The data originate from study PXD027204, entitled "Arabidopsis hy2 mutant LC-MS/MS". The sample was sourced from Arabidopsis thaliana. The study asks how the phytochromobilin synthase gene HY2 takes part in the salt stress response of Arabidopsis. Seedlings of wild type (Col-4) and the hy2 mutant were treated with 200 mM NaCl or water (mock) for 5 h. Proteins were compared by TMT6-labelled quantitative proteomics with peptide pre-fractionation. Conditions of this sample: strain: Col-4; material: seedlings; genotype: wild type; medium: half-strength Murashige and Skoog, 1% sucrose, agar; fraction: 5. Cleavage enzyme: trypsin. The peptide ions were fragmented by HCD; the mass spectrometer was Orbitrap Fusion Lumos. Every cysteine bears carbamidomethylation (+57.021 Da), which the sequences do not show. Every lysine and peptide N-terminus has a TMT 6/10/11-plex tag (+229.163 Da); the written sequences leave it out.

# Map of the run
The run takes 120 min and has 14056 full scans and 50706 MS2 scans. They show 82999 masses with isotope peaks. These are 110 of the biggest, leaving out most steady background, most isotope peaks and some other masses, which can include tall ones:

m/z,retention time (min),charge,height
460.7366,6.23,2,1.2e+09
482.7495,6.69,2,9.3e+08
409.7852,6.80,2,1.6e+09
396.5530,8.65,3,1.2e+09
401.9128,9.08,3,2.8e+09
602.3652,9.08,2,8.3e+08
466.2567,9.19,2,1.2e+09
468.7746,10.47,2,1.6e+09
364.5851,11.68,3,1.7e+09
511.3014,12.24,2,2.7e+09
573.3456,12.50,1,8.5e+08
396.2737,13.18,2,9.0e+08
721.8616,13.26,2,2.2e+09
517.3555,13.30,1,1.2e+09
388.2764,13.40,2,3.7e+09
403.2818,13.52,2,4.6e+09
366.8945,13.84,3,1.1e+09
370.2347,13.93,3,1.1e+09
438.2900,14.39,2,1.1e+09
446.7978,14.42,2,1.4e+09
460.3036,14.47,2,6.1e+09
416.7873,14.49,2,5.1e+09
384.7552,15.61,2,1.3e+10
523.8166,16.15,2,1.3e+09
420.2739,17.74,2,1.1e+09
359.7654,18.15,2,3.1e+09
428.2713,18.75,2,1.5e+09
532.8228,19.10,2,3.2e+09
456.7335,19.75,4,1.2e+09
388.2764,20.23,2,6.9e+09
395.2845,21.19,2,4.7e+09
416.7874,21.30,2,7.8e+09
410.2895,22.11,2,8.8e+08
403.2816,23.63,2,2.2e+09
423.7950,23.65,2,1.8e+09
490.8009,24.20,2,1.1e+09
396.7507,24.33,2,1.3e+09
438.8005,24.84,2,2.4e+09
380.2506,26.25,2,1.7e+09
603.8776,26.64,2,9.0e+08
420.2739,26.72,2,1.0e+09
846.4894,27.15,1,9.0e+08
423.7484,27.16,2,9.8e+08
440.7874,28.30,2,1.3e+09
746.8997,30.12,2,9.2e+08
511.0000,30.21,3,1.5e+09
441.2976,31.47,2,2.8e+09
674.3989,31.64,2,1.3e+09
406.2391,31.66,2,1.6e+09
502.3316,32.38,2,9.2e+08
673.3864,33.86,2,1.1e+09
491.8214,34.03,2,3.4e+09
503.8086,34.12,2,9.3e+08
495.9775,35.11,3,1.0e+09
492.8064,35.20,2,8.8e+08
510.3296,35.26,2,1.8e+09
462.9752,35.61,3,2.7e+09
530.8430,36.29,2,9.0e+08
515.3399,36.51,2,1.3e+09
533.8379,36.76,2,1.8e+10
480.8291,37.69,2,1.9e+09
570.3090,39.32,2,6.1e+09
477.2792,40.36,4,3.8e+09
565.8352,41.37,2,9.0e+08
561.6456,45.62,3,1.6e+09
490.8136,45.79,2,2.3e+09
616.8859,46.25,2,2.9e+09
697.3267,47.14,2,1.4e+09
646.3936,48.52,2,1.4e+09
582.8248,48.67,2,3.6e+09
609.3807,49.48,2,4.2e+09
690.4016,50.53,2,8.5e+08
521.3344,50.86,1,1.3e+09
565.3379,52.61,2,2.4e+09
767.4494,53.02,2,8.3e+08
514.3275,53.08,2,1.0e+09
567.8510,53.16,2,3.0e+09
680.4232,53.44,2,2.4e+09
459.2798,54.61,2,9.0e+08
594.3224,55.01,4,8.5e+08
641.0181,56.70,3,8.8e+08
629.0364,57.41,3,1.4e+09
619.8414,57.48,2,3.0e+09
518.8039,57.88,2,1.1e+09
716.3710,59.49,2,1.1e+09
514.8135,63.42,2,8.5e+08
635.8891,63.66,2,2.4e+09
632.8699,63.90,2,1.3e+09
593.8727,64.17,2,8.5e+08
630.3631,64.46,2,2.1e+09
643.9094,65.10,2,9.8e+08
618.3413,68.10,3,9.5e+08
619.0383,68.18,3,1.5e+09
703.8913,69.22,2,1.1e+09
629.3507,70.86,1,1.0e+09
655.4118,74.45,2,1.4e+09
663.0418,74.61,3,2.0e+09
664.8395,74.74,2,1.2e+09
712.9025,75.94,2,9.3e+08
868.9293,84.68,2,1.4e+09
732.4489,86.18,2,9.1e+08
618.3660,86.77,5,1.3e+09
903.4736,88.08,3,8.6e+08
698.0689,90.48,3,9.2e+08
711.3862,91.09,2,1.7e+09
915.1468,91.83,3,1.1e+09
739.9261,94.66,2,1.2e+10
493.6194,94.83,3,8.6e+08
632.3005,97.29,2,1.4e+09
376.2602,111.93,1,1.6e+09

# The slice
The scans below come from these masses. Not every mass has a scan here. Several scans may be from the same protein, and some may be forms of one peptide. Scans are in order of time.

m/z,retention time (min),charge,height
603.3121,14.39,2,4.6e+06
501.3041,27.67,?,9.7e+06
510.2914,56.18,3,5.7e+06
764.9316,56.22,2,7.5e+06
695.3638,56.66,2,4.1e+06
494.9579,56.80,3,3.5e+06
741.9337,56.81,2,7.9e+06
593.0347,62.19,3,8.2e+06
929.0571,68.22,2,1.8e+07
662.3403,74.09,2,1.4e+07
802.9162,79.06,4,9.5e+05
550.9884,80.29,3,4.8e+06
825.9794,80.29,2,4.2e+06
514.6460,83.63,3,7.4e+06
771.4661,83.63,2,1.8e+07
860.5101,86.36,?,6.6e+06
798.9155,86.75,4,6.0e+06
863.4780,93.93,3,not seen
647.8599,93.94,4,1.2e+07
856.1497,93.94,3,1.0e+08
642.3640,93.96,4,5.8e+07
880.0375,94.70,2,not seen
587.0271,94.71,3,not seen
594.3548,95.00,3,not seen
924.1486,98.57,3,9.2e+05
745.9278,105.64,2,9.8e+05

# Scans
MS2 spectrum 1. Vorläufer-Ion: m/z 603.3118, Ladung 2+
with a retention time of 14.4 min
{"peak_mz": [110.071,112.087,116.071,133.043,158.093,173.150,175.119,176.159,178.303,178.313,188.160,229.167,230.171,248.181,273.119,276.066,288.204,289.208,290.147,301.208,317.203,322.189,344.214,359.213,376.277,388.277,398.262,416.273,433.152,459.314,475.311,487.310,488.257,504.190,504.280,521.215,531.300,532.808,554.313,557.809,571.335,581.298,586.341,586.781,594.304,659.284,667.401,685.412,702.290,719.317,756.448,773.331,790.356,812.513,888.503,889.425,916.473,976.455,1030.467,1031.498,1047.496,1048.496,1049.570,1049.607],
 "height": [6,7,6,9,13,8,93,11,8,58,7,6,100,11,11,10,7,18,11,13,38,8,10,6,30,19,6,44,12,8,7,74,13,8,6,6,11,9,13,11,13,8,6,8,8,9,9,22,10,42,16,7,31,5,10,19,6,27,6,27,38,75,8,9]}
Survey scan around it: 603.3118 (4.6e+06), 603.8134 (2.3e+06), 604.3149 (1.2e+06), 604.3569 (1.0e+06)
Assignments: {"R-NH3 immonium": 112.09, "C(cam) immonium": 133.04, "y1-NH3": 158.09, "y1": 175.12, "cleaved tag": 230.17, "y2-NH3": 273.12, "CD internal": 276.07, "a1": 289.21, "y2": 290.15, "b1": 317.20, "a2": 388.28, "b2-H2O": 398.26, "b2": 416.27, "y3-NH3": 433.15, "a3": 459.31, "b3": 487.31, "y4-NH3": 504.19, "y4": 521.22, "precursor-H2O++": 594.30, "b5-H2O": 667.40, "b5": 685.41, "y6-NH3": 702.29, "y6": 719.32, "b6": 756.45, "y7-NH3": 773.33, "y7": 790.36, "y8": 889.43, "b7": 916.47, "b8": 1031.50}
Matches:
1. SVAPTACDR: 99%

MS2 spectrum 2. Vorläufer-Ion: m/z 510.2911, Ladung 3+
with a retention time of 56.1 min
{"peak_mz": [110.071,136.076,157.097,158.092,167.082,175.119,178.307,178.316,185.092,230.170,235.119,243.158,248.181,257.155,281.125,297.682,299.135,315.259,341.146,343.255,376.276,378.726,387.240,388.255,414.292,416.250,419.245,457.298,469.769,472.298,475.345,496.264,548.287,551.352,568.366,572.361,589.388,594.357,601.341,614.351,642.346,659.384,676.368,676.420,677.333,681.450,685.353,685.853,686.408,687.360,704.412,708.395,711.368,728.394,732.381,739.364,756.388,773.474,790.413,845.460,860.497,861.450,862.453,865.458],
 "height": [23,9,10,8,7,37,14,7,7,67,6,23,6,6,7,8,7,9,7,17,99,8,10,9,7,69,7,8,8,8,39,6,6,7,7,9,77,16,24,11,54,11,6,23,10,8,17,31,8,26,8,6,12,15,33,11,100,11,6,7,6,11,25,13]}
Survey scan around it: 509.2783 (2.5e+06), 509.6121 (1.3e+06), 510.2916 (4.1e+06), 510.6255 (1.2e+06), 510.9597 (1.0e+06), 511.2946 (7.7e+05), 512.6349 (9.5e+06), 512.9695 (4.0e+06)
Assignments: {"PS-CO internal": 157.10, "PS-H2O internal": 167.08, "PS internal": 185.09, "cleaved tag": 230.17, "NPS-H2O internal": 281.13, "NPS internal": 299.14, "PEN internal": 341.15, "y1": 376.28, "y5-NH3++": 378.73, "y5++": 387.24, "a1": 388.26, "b1": 416.25, "y2": 475.35, "y3-NH3": 572.36, "y3": 589.39, "a3": 614.35, "b3": 642.35, "y4": 676.42, "a4": 728.39, "b4-NH3": 739.36, "b4": 756.39, "y5": 773.47}
Matches:
1. WPENPSNVK: 99%

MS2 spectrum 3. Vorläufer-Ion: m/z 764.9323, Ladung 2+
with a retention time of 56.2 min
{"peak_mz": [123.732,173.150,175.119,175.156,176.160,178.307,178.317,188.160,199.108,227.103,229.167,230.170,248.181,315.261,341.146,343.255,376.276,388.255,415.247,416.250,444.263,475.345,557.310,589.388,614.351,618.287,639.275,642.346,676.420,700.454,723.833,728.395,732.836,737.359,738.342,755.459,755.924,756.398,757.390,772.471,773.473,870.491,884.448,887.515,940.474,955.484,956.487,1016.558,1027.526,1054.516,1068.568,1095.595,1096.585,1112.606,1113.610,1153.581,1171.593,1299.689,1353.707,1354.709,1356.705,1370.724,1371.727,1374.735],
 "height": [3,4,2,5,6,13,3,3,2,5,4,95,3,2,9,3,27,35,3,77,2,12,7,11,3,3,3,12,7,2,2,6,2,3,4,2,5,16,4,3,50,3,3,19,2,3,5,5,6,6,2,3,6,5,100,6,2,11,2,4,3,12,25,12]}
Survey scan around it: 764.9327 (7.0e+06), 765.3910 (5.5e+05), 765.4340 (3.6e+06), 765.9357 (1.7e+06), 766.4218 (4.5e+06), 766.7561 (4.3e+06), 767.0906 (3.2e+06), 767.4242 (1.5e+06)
Same neutral mass as scan 2, at another charge and at about the same time. Recurring here: that scan's b1, b3, y1, y2, y3, y4 and y5.
Assignments: {"PE-CO internal": 199.11, "PE internal": 227.10, "cleaved tag": 230.17, "PEN internal": 341.15, "y1": 376.28, "a1": 388.26, "b1": 416.25, "y6++": 444.26, "y2": 475.35, "y8++": 557.31, "y3": 589.39, "a3": 614.35, "PENPSN internal": 639.28, "b3": 642.35, "y4": 676.42, "y5-H2O": 755.46, "precursor-H2O++": 755.92, "y5": 773.47, "y6-NH3": 870.49, "y6": 887.52, "b6": 940.47, "y7": 1016.56, "b7": 1054.52, "y8-H2O": 1095.60, "y8-NH3": 1096.59, "y8": 1113.61, "b8": 1153.58}
Matches:
1. WPENPSNVK: 99%

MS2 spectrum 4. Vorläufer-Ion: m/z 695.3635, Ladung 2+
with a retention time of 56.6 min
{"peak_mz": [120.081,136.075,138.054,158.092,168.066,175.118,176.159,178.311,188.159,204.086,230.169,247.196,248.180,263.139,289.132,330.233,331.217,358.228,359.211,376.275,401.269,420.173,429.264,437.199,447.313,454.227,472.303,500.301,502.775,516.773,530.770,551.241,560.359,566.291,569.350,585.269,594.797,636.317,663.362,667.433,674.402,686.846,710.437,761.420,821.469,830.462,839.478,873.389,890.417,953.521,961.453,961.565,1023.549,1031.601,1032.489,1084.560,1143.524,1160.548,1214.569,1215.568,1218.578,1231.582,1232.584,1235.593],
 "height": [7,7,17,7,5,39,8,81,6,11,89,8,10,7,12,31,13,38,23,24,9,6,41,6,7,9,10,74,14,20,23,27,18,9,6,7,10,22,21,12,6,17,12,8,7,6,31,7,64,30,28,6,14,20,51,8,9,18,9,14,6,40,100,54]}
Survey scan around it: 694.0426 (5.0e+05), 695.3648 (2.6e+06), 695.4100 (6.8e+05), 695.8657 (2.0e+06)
Assignments: {"y1-NH3": 158.09, "y1": 175.12, "cleaved tag": 230.17, "y2-NH3": 289.13, "a1": 330.23, "b1": 358.23, "a2": 401.27, "y3-NH3": 420.17, "b2": 429.26, "y3": 437.20, "PLEN internal": 454.23, "a3": 472.30, "b3": 500.30, "y4": 551.24, "PLENM internal": 585.27, "precursor-NH3++": 686.85, "b5": 710.44, "b6-H2O": 821.47, "b6": 839.48, "y7-NH3": 873.39, "y7": 890.42, "b7": 953.52, "y8": 961.45, "y9": 1032.49, "b8": 1084.56}
Matches:
1. QAAPLENMMR: 99%
Apparently also in the isolation window: EPIFNPSK [z=2] - y1 376.28, y3 560.36, b3 569.35, y4 674.40, b5 830.46, y7 1031.60

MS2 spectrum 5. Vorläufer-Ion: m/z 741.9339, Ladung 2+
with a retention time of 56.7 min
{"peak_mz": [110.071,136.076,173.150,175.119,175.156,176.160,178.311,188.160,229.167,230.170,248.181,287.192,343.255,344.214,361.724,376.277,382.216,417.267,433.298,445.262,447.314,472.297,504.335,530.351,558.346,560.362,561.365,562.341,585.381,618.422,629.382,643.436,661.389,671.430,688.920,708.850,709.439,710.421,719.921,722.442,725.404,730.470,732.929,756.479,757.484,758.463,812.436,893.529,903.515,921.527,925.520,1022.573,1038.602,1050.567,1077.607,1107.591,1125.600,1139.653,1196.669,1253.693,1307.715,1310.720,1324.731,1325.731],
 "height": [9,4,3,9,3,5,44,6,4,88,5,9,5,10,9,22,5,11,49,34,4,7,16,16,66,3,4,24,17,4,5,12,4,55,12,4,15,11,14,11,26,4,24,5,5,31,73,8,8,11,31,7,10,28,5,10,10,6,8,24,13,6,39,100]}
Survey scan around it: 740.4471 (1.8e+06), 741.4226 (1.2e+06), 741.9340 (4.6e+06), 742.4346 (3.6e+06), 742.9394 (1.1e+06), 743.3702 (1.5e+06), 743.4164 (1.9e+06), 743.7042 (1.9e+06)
Assignments: {"Y immonium": 136.08, "cleaved tag": 230.17, "b1": 287.19, "b2": 344.21, "y1": 376.28, "a3": 417.27, "y2": 433.30, "b3": 445.26, "a4": 530.35, "b4": 558.35, "y3": 562.34, "a5": 643.44, "b5": 671.43, "y4": 725.40, "a6": 730.47, "precursor-H2O++": 732.93, "b6": 758.46, "y5": 812.44, "a7": 893.53, "b7-H2O": 903.52, "b7": 921.53, "y6": 925.52, "a8": 1022.57, "y7": 1038.60, "b8": 1050.57, "b9": 1107.59, "y8": 1139.65, "y9": 1196.67}
Matches:
1. GGTLISYEGK: 99%

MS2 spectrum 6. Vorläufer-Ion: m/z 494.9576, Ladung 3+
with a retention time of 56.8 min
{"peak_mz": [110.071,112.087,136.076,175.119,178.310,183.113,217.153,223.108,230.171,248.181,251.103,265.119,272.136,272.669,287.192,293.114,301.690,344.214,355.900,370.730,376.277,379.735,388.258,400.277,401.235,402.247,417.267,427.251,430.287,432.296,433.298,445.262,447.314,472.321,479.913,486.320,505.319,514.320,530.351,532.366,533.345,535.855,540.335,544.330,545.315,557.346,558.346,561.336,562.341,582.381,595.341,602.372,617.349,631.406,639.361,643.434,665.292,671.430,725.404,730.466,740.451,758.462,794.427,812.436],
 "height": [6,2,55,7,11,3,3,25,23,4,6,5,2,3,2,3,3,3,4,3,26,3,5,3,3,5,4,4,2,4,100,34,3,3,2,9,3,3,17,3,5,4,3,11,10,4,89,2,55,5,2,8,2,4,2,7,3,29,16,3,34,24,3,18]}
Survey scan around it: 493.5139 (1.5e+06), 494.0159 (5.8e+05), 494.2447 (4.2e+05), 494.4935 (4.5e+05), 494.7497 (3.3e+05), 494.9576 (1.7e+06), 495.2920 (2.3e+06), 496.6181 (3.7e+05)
Same neutral mass as scan 5, in a different charge state and at about the same time. Recurring here: scan 5's b4, b5, b6, y1, y2, y3, y4 and y5.
Assignments: {"Y immonium": 136.08, "y2++": 217.15, "SY-CO internal": 223.11, "cleaved tag": 230.17, "SY internal": 251.10, "YE-CO internal": 265.12, "y3-H2O++": 272.67, "b1": 287.19, "YE internal": 293.11, "b2": 344.21, "y1": 376.28, "a3": 417.27, "b3-H2O": 427.25, "y2": 433.30, "b3": 445.26, "a4": 530.35, "b4-H2O": 540.34, "y3-H2O": 544.33, "y3-NH3": 545.32, "b4": 558.35, "y3": 562.34, "a5": 643.43, "b5": 671.43, "y4": 725.40, "a6": 730.47, "b6-H2O": 740.45, "b6": 758.46, "y5-H2O": 794.43, "y5": 812.44}
Matches:
1. GGTLISYEGK: 99%

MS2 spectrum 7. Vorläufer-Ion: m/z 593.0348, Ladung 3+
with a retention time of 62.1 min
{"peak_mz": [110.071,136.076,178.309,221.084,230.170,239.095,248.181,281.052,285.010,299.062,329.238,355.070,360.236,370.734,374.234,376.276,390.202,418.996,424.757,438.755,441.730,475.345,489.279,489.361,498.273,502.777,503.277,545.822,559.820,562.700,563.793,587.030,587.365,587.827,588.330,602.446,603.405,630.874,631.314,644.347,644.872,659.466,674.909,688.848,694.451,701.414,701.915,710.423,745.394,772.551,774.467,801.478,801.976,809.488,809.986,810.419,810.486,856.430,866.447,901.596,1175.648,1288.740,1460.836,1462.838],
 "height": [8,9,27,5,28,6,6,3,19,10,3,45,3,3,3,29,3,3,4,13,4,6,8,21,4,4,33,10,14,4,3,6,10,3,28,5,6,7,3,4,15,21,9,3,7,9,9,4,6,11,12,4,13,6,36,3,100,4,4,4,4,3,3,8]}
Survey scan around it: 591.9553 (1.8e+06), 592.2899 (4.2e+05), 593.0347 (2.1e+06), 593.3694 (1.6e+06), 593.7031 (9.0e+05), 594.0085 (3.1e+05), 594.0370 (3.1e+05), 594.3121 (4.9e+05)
Assignments: {"cleaved tag": 230.17, "b2++": 374.23, "y1": 376.28, "b1": 390.20, "b3++": 438.76, "y2": 489.36, "b4++": 503.28, "b5++": 559.82, "precursor-H2O+++": 587.03, "precursor-NH3+++": 587.37, "b6++": 588.33, "y3": 602.45, "b7++": 644.87, "y4": 659.47, "y8++": 694.45, "b8++": 701.41, "b8++ M+1": 701.92, "y5": 772.55, "y6": 901.60, "b6": 1175.65, "b7": 1288.74}
Matches:
1. CKEELGILK: 99%

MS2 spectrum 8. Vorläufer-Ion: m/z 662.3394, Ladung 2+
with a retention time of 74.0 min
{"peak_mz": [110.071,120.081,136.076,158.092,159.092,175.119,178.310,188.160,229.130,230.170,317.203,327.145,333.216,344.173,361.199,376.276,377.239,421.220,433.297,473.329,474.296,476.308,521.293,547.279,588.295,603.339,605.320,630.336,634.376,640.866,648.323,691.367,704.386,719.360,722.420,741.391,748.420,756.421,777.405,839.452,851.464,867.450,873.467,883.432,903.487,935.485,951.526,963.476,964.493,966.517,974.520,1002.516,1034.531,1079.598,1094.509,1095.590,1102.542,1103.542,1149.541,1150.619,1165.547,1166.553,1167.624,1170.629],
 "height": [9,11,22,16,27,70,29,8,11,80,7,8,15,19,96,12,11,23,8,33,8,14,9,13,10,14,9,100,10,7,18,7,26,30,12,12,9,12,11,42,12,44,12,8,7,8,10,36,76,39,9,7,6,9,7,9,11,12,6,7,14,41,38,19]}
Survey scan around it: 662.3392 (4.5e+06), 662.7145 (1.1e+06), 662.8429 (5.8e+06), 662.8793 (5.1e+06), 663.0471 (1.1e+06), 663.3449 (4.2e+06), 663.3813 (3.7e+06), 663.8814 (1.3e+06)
Assignments: {"F immonium": 120.08, "y1-NH3": 158.09, "W immonium": 159.09, "y1": 175.12, "cleaved tag": 230.17, "a1": 333.22, "y2-NH3": 344.17, "y2": 361.20, "b3": 547.28, "y4-NH3": 588.30, "y4": 605.32, "b4": 648.32, "a5": 691.37, "b5": 719.36, "y6": 777.41, "a7": 935.49, "b7": 963.48}
Matches:
1. MGETAPFWR: 99%
Apparently also in the isolation window: MLETYVIAR [z=2] - b2 474.30, b3 603.34, b4 704.39, y6 722.42, y7 851.46, b5 867.45, b6 966.52, b7 1079.60

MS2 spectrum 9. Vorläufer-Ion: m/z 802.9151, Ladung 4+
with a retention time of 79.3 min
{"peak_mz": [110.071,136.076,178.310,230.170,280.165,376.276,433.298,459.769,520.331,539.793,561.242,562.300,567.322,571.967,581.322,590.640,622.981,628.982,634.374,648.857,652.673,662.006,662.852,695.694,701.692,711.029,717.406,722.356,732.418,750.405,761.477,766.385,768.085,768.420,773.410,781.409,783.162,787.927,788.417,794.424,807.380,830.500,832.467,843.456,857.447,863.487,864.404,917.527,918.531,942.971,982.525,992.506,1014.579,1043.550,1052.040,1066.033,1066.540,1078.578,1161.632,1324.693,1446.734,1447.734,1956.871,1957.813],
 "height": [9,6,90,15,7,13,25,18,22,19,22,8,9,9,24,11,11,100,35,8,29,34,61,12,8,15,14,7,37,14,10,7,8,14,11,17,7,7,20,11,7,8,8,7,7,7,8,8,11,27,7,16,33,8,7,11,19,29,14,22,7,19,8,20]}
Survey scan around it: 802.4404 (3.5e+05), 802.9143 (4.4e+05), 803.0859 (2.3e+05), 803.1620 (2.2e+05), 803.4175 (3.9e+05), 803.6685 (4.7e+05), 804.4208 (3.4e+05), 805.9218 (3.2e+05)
Assignments: {"H immonium": 110.07, "Y immonium": 136.08, "cleaved tag": 230.17, "y1": 376.28, "y2": 433.30, "b4++": 459.77, "y3": 520.33, "y8++": 539.79, "PPGHGD internal": 561.24, "b6++": 581.32, "b12+++": 590.64, "b13+++": 628.98, "y4": 634.37, "b14+++": 662.01, "b7++": 662.85, "b15+++": 711.03, "y5-CH4SO": 717.41, "y5": 781.41, "b10++": 788.42, "y6-CH4SO": 830.50, "y7-CH4SO": 917.53, "b4": 918.53, "b13++": 942.97, "b14++": 992.51, "y8-CH4SO": 1014.58, "b15++": 1066.03, "b15++ M+1": 1066.54, "y8": 1078.58, "b6": 1161.63, "b7": 1324.69}
Matches:
1. TDKDGWYPPGHGDVFPSLM(ox)NSGK: 99%

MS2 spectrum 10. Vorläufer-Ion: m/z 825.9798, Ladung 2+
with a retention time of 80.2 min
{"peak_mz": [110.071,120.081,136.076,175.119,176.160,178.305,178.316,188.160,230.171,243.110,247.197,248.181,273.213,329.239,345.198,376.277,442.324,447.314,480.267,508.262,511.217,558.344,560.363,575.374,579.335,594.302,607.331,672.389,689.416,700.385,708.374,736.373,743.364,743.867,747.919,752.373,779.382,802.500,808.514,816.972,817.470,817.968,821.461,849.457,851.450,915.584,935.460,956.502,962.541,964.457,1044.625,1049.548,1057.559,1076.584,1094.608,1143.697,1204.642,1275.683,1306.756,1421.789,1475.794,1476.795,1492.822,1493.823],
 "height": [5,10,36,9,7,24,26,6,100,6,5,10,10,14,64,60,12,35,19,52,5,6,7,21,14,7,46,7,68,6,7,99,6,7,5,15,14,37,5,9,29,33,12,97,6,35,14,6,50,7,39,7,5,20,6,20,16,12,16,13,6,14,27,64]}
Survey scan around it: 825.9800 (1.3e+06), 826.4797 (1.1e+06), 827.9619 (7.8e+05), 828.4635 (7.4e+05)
Assignments: {"Y immonium": 136.08, "cleaved tag": 230.17, "NQ internal": 243.11, "b1": 345.20, "y1": 376.28, "y2": 447.31, "a2": 480.27, "b2": 508.26, "y3-NH3": 558.34, "y3": 575.37, "a3": 579.34, "b3": 607.33, "y4-NH3": 672.39, "y4": 689.42, "a4": 708.37, "b4": 736.37, "y5": 802.50, "precursor-H2O++": 816.97, "precursor-NH3++": 817.47, "precursor-NH3++ M+1": 817.97, "a5": 821.46, "b5": 849.46, "y6": 915.58, "b6": 962.54, "y7": 1044.63, "b7": 1076.58, "y8": 1143.70, "b8": 1204.64, "b9": 1275.68, "y9": 1306.76}
Matches:
1. DYVELINQAK: 99%

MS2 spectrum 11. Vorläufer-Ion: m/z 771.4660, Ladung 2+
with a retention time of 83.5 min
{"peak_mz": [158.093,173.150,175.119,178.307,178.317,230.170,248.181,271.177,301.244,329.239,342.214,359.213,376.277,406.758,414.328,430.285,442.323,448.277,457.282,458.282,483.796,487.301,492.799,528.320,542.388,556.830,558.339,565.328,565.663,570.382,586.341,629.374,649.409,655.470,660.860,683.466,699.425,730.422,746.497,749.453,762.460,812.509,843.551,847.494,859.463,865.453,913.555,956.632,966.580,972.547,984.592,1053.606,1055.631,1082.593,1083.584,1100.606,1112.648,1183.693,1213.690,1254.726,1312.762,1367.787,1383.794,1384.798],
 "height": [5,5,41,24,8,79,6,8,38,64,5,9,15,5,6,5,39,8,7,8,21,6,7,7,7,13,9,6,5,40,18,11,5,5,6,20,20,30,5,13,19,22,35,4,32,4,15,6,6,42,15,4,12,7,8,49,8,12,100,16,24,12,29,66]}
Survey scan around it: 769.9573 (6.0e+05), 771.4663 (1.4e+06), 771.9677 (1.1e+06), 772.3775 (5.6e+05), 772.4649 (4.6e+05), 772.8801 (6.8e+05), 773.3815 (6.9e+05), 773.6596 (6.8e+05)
Assignments: {"y1-NH3": 158.09, "y1": 175.12, "cleaved tag": 230.17, "y2-NH3": 271.18, "a1": 301.24, "b1": 329.24, "y3-NH3": 342.21, "a2": 414.33, "b2": 442.32, "y5": 487.30, "a3": 542.39, "y6": 558.34, "b3": 570.38, "y7": 629.37, "a4": 655.47, "b4": 683.47, "y8": 730.42, "precursor-H2O++": 762.46, "b5": 812.51, "y9": 859.46, "b6": 913.56, "b7-H2O": 966.58, "y10": 972.55, "b7": 984.59, "b8": 1055.63, "y11-H2O": 1082.59, "y11-NH3": 1083.58, "y11": 1100.61, "b9": 1112.65, "b10": 1183.69, "y12": 1213.69, "b11": 1254.73}
Matches:
1. VLQLETAAGAAIR: 99%
Apparently also in the isolation window: EVQLPGSLLK [z=2] - y1 376.28, b2 458.28, b3 586.34, b4 699.43, y5 746.50, y6 843.55, y7 956.63

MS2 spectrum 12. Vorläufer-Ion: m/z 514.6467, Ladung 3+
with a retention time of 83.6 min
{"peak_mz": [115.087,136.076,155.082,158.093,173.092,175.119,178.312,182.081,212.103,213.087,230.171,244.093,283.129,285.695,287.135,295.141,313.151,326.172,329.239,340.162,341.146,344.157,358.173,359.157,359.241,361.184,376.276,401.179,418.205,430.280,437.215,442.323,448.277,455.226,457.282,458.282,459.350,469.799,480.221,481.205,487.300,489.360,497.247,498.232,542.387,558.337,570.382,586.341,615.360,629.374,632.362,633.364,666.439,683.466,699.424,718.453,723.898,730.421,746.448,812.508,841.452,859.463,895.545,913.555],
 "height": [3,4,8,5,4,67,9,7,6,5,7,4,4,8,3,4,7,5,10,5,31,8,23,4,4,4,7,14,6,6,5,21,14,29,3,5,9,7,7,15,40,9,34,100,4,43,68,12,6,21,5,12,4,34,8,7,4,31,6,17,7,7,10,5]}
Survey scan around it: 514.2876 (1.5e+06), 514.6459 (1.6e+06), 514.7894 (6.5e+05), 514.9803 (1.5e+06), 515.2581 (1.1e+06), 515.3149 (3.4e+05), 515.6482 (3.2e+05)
The same neutral mass as scan 11, in a different charge state and at about the same time. The peaks in common include that scan's b5, b6, y1, y5, y6, y7, y8 and y9.
Assignments: {"TA-H2O internal": 155.08, "y1-NH3": 158.09, "TA internal": 173.09, "y1": 175.12, "cleaved tag": 230.17, "b1": 329.24, "y3": 359.24, "y4": 430.28, "b2": 442.32, "y5": 487.30, "a3": 542.39, "y6": 558.34, "b3": 570.38, "y7": 629.37, "b4-NH3": 666.44, "b4": 683.47, "y8": 730.42, "b5": 812.51, "y9-H2O": 841.45, "y9": 859.46, "b6-H2O": 895.55, "b6": 913.56}
Matches:
1. VLQLETAAGAAIR: 99%

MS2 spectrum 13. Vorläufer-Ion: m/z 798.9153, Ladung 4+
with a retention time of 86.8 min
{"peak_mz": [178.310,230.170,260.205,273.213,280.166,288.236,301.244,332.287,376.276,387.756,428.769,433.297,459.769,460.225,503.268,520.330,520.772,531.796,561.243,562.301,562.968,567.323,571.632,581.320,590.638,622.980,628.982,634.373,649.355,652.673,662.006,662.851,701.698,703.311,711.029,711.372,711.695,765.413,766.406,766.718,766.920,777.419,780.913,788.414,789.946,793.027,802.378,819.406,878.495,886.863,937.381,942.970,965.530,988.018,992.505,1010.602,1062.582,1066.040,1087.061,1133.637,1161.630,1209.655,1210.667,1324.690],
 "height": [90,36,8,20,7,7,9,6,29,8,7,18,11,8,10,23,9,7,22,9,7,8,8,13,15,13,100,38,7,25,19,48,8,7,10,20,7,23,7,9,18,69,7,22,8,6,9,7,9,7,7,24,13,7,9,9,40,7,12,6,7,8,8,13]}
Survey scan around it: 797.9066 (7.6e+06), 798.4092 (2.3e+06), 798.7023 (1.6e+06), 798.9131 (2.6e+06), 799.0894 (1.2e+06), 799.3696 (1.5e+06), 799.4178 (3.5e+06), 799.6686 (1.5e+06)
Compared with scan 9, this peptide measures about 16.00 Da lighter. The peaks in common include scan 9's b14++, b14+++, b15++, b15+++, y1, y2, y3 and y4. Shifted by that mass, divided by the ion's charge: scan 9's y5 to 765.41, y8 to 1062.58, y8++ to 531.80.
Assignments: {"cleaved tag": 230.17, "y1": 376.28, "y2": 433.30, "b4++": 459.77, "y3": 520.33, "y8++": 531.80, "PPGHGD internal": 561.24, "b11+++": 571.63, "b6++": 581.32, "b12+++": 590.64, "b13+++": 628.98, "y4": 634.37, "b14+++": 662.01, "b7++": 662.85, "b15+++": 711.03, "b8++": 711.37, "y5": 765.41, "b10++": 788.41, "y6": 878.50, "b13++": 942.97, "y7": 965.53, "b14++": 992.51, "y8": 1062.58, "b15++": 1066.04, "a6": 1133.64, "b6": 1161.63, "y9": 1209.66, "y9 M+1": 1210.67, "b7": 1324.69}
Matches:
1. TDKDGWYPPGHGDVFPSLMNSGK: 99%

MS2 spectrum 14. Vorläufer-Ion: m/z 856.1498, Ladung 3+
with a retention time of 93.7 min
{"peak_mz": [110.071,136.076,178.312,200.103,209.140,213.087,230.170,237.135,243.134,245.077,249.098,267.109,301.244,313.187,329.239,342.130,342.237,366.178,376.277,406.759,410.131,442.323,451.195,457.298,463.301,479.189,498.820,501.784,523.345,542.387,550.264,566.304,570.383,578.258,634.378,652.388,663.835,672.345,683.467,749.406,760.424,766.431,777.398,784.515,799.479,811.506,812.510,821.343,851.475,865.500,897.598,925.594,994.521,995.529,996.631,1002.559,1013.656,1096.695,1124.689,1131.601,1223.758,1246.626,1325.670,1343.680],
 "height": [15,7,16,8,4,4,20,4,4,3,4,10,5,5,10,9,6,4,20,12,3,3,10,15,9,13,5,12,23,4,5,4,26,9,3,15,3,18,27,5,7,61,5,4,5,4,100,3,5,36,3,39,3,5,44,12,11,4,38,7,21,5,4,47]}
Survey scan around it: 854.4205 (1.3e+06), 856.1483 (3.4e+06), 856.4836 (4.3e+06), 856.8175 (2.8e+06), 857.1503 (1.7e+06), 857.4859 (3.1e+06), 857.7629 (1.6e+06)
Assignments: {"H immonium": 110.07, "AQ internal": 200.10, "HV-CO internal": 209.14, "PD internal": 213.09, "cleaved tag": 230.17, "HV internal": 237.14, "LE internal": 243.13, "DE internal": 245.08, "EH-H2O internal": 249.10, "EH internal": 267.11, "a1": 301.24, "IAQ internal": 313.19, "b1": 329.24, "PDE internal": 342.13, "EHV internal": 366.18, "y1": 376.28, "b2": 457.30, "PDEH internal": 479.19, "y6++": 501.78, "y2": 523.35, "a3": 542.39, "y7++": 566.30, "b3": 570.38, "PDEHV internal": 578.26, "y3-H2O": 634.38, "y3": 652.39, "y9-NH3++": 663.84, "y9++": 672.35, "b4": 683.47, "y4-NH3": 749.41, "y4": 766.43, "y11-NH3++": 777.40, "a5": 784.52, "b5": 812.51, "b13++": 851.48, "y5": 865.50, "a6": 897.60, "b6": 925.59, "b7": 996.63, "y6": 1002.56, "a8": 1096.70, "b8": 1124.69, "y7": 1131.60, "b9": 1223.76, "y8": 1246.63, "y9-H2O": 1325.67, "y9": 1343.68}
Matches:
1. VQLLEIAQVPDEHVNEFK: 99%

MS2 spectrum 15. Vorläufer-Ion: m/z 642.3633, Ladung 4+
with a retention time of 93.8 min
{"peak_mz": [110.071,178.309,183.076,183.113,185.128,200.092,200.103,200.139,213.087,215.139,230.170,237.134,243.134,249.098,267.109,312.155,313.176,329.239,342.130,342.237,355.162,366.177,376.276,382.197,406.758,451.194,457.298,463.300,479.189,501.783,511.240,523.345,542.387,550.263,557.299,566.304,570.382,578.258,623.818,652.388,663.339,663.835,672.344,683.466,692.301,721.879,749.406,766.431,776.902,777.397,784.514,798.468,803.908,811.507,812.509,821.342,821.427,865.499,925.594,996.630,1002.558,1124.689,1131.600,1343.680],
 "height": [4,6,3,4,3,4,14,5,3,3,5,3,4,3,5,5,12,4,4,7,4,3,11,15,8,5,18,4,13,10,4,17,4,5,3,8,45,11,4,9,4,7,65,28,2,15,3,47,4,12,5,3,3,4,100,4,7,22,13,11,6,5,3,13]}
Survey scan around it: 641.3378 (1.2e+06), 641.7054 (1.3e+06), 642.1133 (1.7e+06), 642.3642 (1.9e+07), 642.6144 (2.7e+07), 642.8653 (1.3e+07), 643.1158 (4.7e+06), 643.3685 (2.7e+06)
Same neutral mass as scan 14, at another charge and at about the same time. Recurring here: that scan's y4, y5, y6, y6++, y7, y7++, y9 and y9++.
Assignments: {"H immonium": 110.07, "IA internal": 185.13, "AQ internal": 200.10, "PD internal": 213.09, "LE-CO internal": 215.14, "cleaved tag": 230.17, "HV internal": 237.13, "LE internal": 243.13, "EH-H2O internal": 249.10, "EH internal": 267.11, "VPD internal": 312.16, "b1": 329.24, "PDE internal": 342.13, "EHV internal": 366.18, "y1": 376.28, "b2": 457.30, "PDEH internal": 479.19, "y6++": 501.78, "y2": 523.35, "a3": 542.39, "y7-H2O++": 557.30, "y7++": 566.30, "b3": 570.38, "PDEHV internal": 578.26, "y8++": 623.82, "y3": 652.39, "y9-H2O++": 663.34, "y9-NH3++": 663.84, "y9++": 672.34, "b4": 683.47, "PDEHVN internal": 692.30, "y10++": 721.88, "y4-NH3": 749.41, "y4": 766.43, "y11-H2O++": 776.90, "y11-NH3++": 777.40, "a5": 784.51, "b5": 812.51, "y12++": 821.43, "y5": 865.50, "b6": 925.59, "b7": 996.63, "y6": 1002.56, "b8": 1124.69, "y7": 1131.60, "y9": 1343.68}
Matches:
1. VQLLEIAQVPDEHVNEFK: 99%

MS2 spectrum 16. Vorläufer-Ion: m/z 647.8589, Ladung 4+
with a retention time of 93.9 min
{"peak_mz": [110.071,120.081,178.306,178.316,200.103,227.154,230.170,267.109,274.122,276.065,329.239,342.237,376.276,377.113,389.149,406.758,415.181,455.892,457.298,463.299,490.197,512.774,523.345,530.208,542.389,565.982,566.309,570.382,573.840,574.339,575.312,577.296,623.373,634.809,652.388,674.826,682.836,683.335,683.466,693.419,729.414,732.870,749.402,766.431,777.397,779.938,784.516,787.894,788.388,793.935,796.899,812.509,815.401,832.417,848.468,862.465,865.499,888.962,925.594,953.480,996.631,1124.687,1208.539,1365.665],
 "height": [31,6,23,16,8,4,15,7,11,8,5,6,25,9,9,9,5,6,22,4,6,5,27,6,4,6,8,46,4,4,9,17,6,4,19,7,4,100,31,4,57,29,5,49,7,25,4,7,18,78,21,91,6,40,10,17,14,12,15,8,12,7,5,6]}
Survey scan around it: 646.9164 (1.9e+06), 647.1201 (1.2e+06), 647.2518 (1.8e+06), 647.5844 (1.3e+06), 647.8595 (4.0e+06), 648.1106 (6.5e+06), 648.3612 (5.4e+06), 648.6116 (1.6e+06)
Compared with scan 14, this peptide measures about 21.98 Da heavier. Shared peaks include that scan's b7, b8, y1, y2, y3, y4, y5 and y7++. Moved by the same mass, divided by the ion's charge: that scan's b13++ to 862.47, y9 to 1365.67, y9++ to 683.34.
Assignments: {"H immonium": 110.07, "F immonium": 120.08, "AQ internal": 200.10, "cleaved tag": 230.17, "EH internal": 267.11, "b1": 329.24, "y1": 376.28, "y9+++": 455.89, "b2": 457.30, "y2": 523.35, "a3": 542.39, "y7++": 566.31, "b3": 570.38, "y8++": 634.81, "y3": 652.39, "y9-NH3++": 674.83, "y9++": 683.34, "b4": 683.47, "y10++": 732.87, "y4-NH3": 749.40, "y4": 766.43, "a5": 784.52, "y11-H2O++": 787.89, "y11-NH3++": 788.39, "y11++": 796.90, "b5": 812.51, "y12++": 832.42, "y5-NH3": 848.47, "b13++": 862.47, "y5": 865.50, "y13++": 888.96, "b6": 925.59, "y14++": 953.48, "b7": 996.63, "b8": 1124.69, "y9": 1365.67}
Matches:
1. VQLLEIAQVPDEHVNEFK + a sodium ion in place of a proton (+21.982 Da) (site open): 90%

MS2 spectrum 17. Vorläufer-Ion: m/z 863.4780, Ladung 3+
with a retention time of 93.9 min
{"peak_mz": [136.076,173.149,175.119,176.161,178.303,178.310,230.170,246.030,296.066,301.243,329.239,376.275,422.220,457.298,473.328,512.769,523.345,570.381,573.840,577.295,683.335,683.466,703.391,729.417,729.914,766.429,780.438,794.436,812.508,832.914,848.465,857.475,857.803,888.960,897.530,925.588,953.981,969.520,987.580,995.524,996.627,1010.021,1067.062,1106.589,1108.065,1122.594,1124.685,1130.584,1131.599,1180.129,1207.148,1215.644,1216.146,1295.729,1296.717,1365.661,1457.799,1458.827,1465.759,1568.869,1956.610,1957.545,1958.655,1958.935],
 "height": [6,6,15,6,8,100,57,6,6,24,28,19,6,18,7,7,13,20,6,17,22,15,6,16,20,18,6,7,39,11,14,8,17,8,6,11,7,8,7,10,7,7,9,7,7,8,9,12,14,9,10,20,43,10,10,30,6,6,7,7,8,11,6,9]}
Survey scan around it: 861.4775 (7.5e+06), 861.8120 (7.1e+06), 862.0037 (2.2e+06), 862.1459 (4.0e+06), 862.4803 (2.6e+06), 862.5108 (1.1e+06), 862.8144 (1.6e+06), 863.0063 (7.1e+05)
Same neutral mass as scan 16, at another charge and at about the same time. Recurring here: scan 16's b7, b8, y1, y2, y4, y9, y9++ and y13++.
Assignments: {"cleaved tag": 230.17, "a1": 301.24, "b1": 329.24, "y1": 376.28, "b2": 457.30, "y2": 523.35, "b3": 570.38, "y9++": 683.34, "b4": 683.47, "y4": 766.43, "b5": 812.51, "y5-NH3": 848.47, "precursor-H2O+++": 857.48, "precursor-NH3+++": 857.80, "y13++": 888.96, "b6": 925.59, "b7": 996.63, "y15++": 1010.02, "b8": 1124.69, "y17++": 1130.58, "y7": 1131.60, "y9": 1365.66}
Matches:
1. VQLLEIAQVPDEHVNEFK and a sodium ion in place of a proton (+21.982 Da), position not fixed by the fragments: 90%

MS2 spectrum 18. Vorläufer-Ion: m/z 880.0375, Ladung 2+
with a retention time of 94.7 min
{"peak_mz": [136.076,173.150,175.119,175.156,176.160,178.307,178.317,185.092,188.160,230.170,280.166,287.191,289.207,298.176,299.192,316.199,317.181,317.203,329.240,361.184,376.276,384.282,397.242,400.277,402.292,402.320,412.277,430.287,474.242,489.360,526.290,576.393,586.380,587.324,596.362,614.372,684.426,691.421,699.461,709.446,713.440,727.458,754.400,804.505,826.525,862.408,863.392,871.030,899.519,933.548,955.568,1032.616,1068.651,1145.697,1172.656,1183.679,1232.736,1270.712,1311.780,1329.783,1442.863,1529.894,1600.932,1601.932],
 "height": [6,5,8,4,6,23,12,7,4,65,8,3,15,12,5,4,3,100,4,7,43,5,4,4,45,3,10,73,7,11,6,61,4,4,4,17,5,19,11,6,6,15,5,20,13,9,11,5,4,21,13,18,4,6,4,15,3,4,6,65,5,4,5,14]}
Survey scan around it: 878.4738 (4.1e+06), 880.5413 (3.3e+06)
Assignments: {"PS internal": 185.09, "cleaved tag": 230.17, "IPS-H2O internal": 280.17, "a1": 289.21, "IPS internal": 298.18, "b1": 317.20, "y1": 376.28, "PSIV internal": 397.24, "a2": 402.29, "b2-H2O": 412.28, "b2": 430.29, "y2": 489.36, "PSIVE internal": 526.29, "y3": 576.39, "a4": 586.38, "b4-H2O": 596.36, "b4": 614.37, "y4": 691.42, "a5": 699.46, "b5-H2O": 709.45, "b5": 727.46, "y5": 804.51, "b6": 826.53, "precursor-H2O++": 871.03, "y6": 933.55, "b7": 955.57, "y7": 1032.62, "b8": 1068.65, "y8": 1145.70, "b9": 1183.68, "y9": 1232.74, "b10": 1270.71, "y10-H2O": 1311.78, "y10": 1329.78, "y11": 1442.86}
Matches:
1. SIPSIVELDSLK: 99%

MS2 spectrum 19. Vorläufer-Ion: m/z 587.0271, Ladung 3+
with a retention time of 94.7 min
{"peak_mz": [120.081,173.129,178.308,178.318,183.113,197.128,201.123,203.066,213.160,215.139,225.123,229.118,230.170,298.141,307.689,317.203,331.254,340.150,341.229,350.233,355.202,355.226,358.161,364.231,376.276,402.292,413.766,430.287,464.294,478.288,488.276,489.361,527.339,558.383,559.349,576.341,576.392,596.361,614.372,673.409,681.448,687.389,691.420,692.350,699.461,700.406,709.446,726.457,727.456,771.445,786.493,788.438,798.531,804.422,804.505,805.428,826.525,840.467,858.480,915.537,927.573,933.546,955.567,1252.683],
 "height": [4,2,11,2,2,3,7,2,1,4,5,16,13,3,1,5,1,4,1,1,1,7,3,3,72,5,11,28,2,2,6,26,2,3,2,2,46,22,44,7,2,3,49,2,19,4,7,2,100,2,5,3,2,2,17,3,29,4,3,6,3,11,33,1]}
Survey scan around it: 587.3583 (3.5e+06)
The same neutral mass as scan 18, in a different charge state and at about the same time. The peaks in common include scan 18's b6, b7, y1, y2, y3, y4, y5 and y6.
Assignments: {"SI-CO internal": 173.13, "SI-H2O internal": 183.11, "SI internal": 201.12, "DS internal": 203.07, "IV internal": 213.16, "VE internal": 229.12, "cleaved tag": 230.17, "b1": 317.20, "ELD-H2O internal": 340.15, "ELD internal": 358.16, "y1": 376.28, "a2": 402.29, "b2": 430.29, "y2": 489.36, "b3": 527.34, "y3-H2O": 558.38, "y3": 576.39, "b4-H2O": 596.36, "b4": 614.37, "y4-H2O": 673.41, "y4": 691.42, "a5": 699.46, "b5-H2O": 709.45, "b5": 727.46, "y5-H2O": 786.49, "a6": 798.53, "y5": 804.51, "b6": 826.53, "y6-H2O": 915.54, "a7": 927.57, "y6": 933.55, "b7": 955.57}
Matches:
1. SIPSIVELDSLK: 99%

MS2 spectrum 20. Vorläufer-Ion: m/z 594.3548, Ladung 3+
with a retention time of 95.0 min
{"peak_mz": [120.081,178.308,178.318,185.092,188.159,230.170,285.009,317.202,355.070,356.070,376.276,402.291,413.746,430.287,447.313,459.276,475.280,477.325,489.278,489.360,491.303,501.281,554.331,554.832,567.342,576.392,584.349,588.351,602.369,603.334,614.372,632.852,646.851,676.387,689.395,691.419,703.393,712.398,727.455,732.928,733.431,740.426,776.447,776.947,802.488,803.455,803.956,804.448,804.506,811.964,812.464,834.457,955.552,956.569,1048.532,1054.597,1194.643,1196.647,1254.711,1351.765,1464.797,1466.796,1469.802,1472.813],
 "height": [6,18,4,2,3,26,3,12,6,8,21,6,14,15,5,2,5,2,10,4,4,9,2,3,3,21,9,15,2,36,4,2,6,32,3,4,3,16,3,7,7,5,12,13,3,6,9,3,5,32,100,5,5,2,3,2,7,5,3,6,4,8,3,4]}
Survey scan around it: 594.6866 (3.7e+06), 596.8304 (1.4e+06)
Relative to scan 18, the neutral mass is about 21.98 Da heavier. Recurring here: that scan's b2, b4, b5, y1, y2, y3, y4 and y5. Moved by the same mass: that scan's y7 to 1054.60, y9 to 1254.71, y10 to 1351.77.
Assignments: {"cleaved tag": 230.17, "b1": 317.20, "y1": 376.28, "a2": 402.29, "b2": 430.29, "y2": 489.36, "y3": 576.39, "y8++": 584.35, "precursor-H2O+++": 588.35, "b4": 614.37, "y10++": 676.39, "y4": 691.42, "b5": 727.46, "y11++": 732.93, "y11++ M+1": 733.43, "y5": 804.51, "y7": 1054.60, "y9": 1254.71, "y10": 1351.77}
Matches:
1. SIPSIVELDSLK with a sodium ion in place of a proton (+21.982 Da) (unlocalised): 90%

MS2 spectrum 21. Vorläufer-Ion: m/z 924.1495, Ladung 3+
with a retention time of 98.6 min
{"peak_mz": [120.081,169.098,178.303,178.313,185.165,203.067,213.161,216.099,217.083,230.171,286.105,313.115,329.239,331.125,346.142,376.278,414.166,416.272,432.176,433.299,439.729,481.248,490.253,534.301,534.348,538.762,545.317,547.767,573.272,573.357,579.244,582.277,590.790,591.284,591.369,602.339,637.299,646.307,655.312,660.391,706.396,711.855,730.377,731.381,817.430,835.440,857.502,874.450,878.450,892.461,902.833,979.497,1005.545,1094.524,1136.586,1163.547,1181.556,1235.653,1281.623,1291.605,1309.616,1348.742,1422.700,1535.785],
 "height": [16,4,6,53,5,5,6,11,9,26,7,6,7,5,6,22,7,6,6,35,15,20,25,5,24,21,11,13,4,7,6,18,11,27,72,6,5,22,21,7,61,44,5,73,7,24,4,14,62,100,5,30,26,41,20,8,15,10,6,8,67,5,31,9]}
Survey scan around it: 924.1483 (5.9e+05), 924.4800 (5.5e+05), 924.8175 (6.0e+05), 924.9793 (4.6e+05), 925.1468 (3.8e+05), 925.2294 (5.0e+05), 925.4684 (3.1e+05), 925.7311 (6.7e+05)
Assignments: -
Matches: no reliable match

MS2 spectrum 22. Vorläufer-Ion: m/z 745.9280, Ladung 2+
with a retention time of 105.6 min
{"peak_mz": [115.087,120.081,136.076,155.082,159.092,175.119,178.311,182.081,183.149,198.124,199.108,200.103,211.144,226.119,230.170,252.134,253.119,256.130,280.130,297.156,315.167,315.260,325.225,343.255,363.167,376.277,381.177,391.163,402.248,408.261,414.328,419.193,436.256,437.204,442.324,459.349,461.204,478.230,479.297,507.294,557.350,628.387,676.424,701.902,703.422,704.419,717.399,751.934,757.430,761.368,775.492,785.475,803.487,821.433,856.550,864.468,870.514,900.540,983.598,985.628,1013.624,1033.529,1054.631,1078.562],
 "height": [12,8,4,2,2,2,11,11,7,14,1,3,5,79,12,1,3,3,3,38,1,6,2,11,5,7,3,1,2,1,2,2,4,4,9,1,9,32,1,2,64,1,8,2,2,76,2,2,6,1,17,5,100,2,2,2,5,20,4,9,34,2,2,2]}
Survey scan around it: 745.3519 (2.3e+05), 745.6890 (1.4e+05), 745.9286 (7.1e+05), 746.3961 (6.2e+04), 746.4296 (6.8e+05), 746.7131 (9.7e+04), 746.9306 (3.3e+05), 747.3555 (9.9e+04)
Assignments: {"F immonium": 120.08, "Y immonium": 136.08, "y1": 182.08, "PL-CO internal": 183.15, "PQ-CO internal": 198.12, "QA internal": 200.10, "PL internal": 211.14, "PQ internal": 226.12, "cleaved tag": 230.17, "y2": 253.12, "PQA internal": 297.16, "a1": 315.26, "b1": 343.26, "y3-H2O": 363.17, "y3": 381.18, "a2": 414.33, "PLPQ internal": 436.26, "b2": 442.32, "y4-NH3": 461.20, "y4": 478.23, "PLPQA internal": 507.29, "b3": 557.35, "a4": 676.42, "b4": 704.42, "a5": 775.49, "b5-H2O": 785.48, "b5": 803.49, "b6": 900.54, "a7": 985.63, "b7": 1013.62}
Matches:
1. LVDFVPLPQAY: 99%

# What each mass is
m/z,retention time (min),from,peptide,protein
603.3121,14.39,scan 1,SVAPTACDR,AHASS2
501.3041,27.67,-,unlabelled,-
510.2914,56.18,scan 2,WPENPSNVK,AT3G11560 protein (Q8H0W4)
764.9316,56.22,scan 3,WPENPSNVK,AT3G11560 protein (Q8H0W4)
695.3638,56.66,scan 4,QAAPLENMMR,AT3G11560 protein (Q8H0W4)
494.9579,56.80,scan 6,GGTLISYEGK,UGP1 (or a close relative)
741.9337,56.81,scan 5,GGTLISYEGK,UGP1 (or a close relative)
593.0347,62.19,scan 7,CKEELGILK,AT3G11560 protein (Q8H0W4)
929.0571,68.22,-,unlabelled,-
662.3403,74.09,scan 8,MGETAPFWR,AHASS2
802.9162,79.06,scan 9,TDKDGWYPPGHGDVFPSLM(ox)NSGK,UGP1
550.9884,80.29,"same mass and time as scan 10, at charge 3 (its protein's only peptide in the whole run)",DYVELINQAK,hypothetical protein (A0A178UIU7) (rests on one peptide)
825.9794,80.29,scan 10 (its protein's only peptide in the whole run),DYVELINQAK,hypothetical protein (A0A178UIU7) (rests on one peptide)
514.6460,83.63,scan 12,VLQLETAAGAAIR,UGP1 (or a close relative)
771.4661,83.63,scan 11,VLQLETAAGAAIR,UGP1 (or a close relative)
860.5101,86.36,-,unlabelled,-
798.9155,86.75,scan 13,TDKDGWYPPGHGDVFPSLMNSGK,UGP1
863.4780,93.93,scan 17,VQLLEIAQVPDEHVNEFK + a sodium ion in place of a proton (+21.982 Da) (site open),UGP1 (or a close relative)
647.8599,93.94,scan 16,VQLLEIAQVPDEHVNEFK with a sodium ion in place of a proton (+21.982 Da) (unlocalised),UGP1 (or a close relative)
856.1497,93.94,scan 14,VQLLEIAQVPDEHVNEFK,UGP1 (or a close relative)
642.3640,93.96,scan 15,VQLLEIAQVPDEHVNEFK,UGP1 (or a close relative)
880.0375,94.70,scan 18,SIPSIVELDSLK,UGP1 (or a close relative)
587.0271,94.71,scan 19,SIPSIVELDSLK,UGP1 (or a close relative)
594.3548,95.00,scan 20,"SIPSIVELDSLK plus a sodium ion in place of a proton (+21.982 Da), site not determined",UGP1 (or a close relative)
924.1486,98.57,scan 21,unlabelled,-
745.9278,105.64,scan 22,LVDFVPLPQAY,AT3G11560 protein (Q8H0W4)

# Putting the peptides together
- Scans 1 and 8: 2 peptides of Acetolactate synthase small subunit 2, chloroplastic (AHASS2, Q9FFF4). These scans cover residues 65-73 and 231-239 of its 477 residues.
- Scans 2, 3, 4, 7 and 22: 4 peptides of AT3G11560 protein (At3g11560, Q8H0W4). These scans cover residues 194-203, 301-311, 500-508 and 523-531 of its 872 residues.
- Scans 5, 6, 9, 11, 12, 13, 14, 15, 16, 17, 18, 19 and 20: 5 peptides of UTP--glucose-1-phosphate uridylyltransferase 1 (UGP1, P57751). These scans cover residues 183-205, 258-285, 330-342 and 413-424 of its 470 residues. 4 of the peptides could also come from a close relative.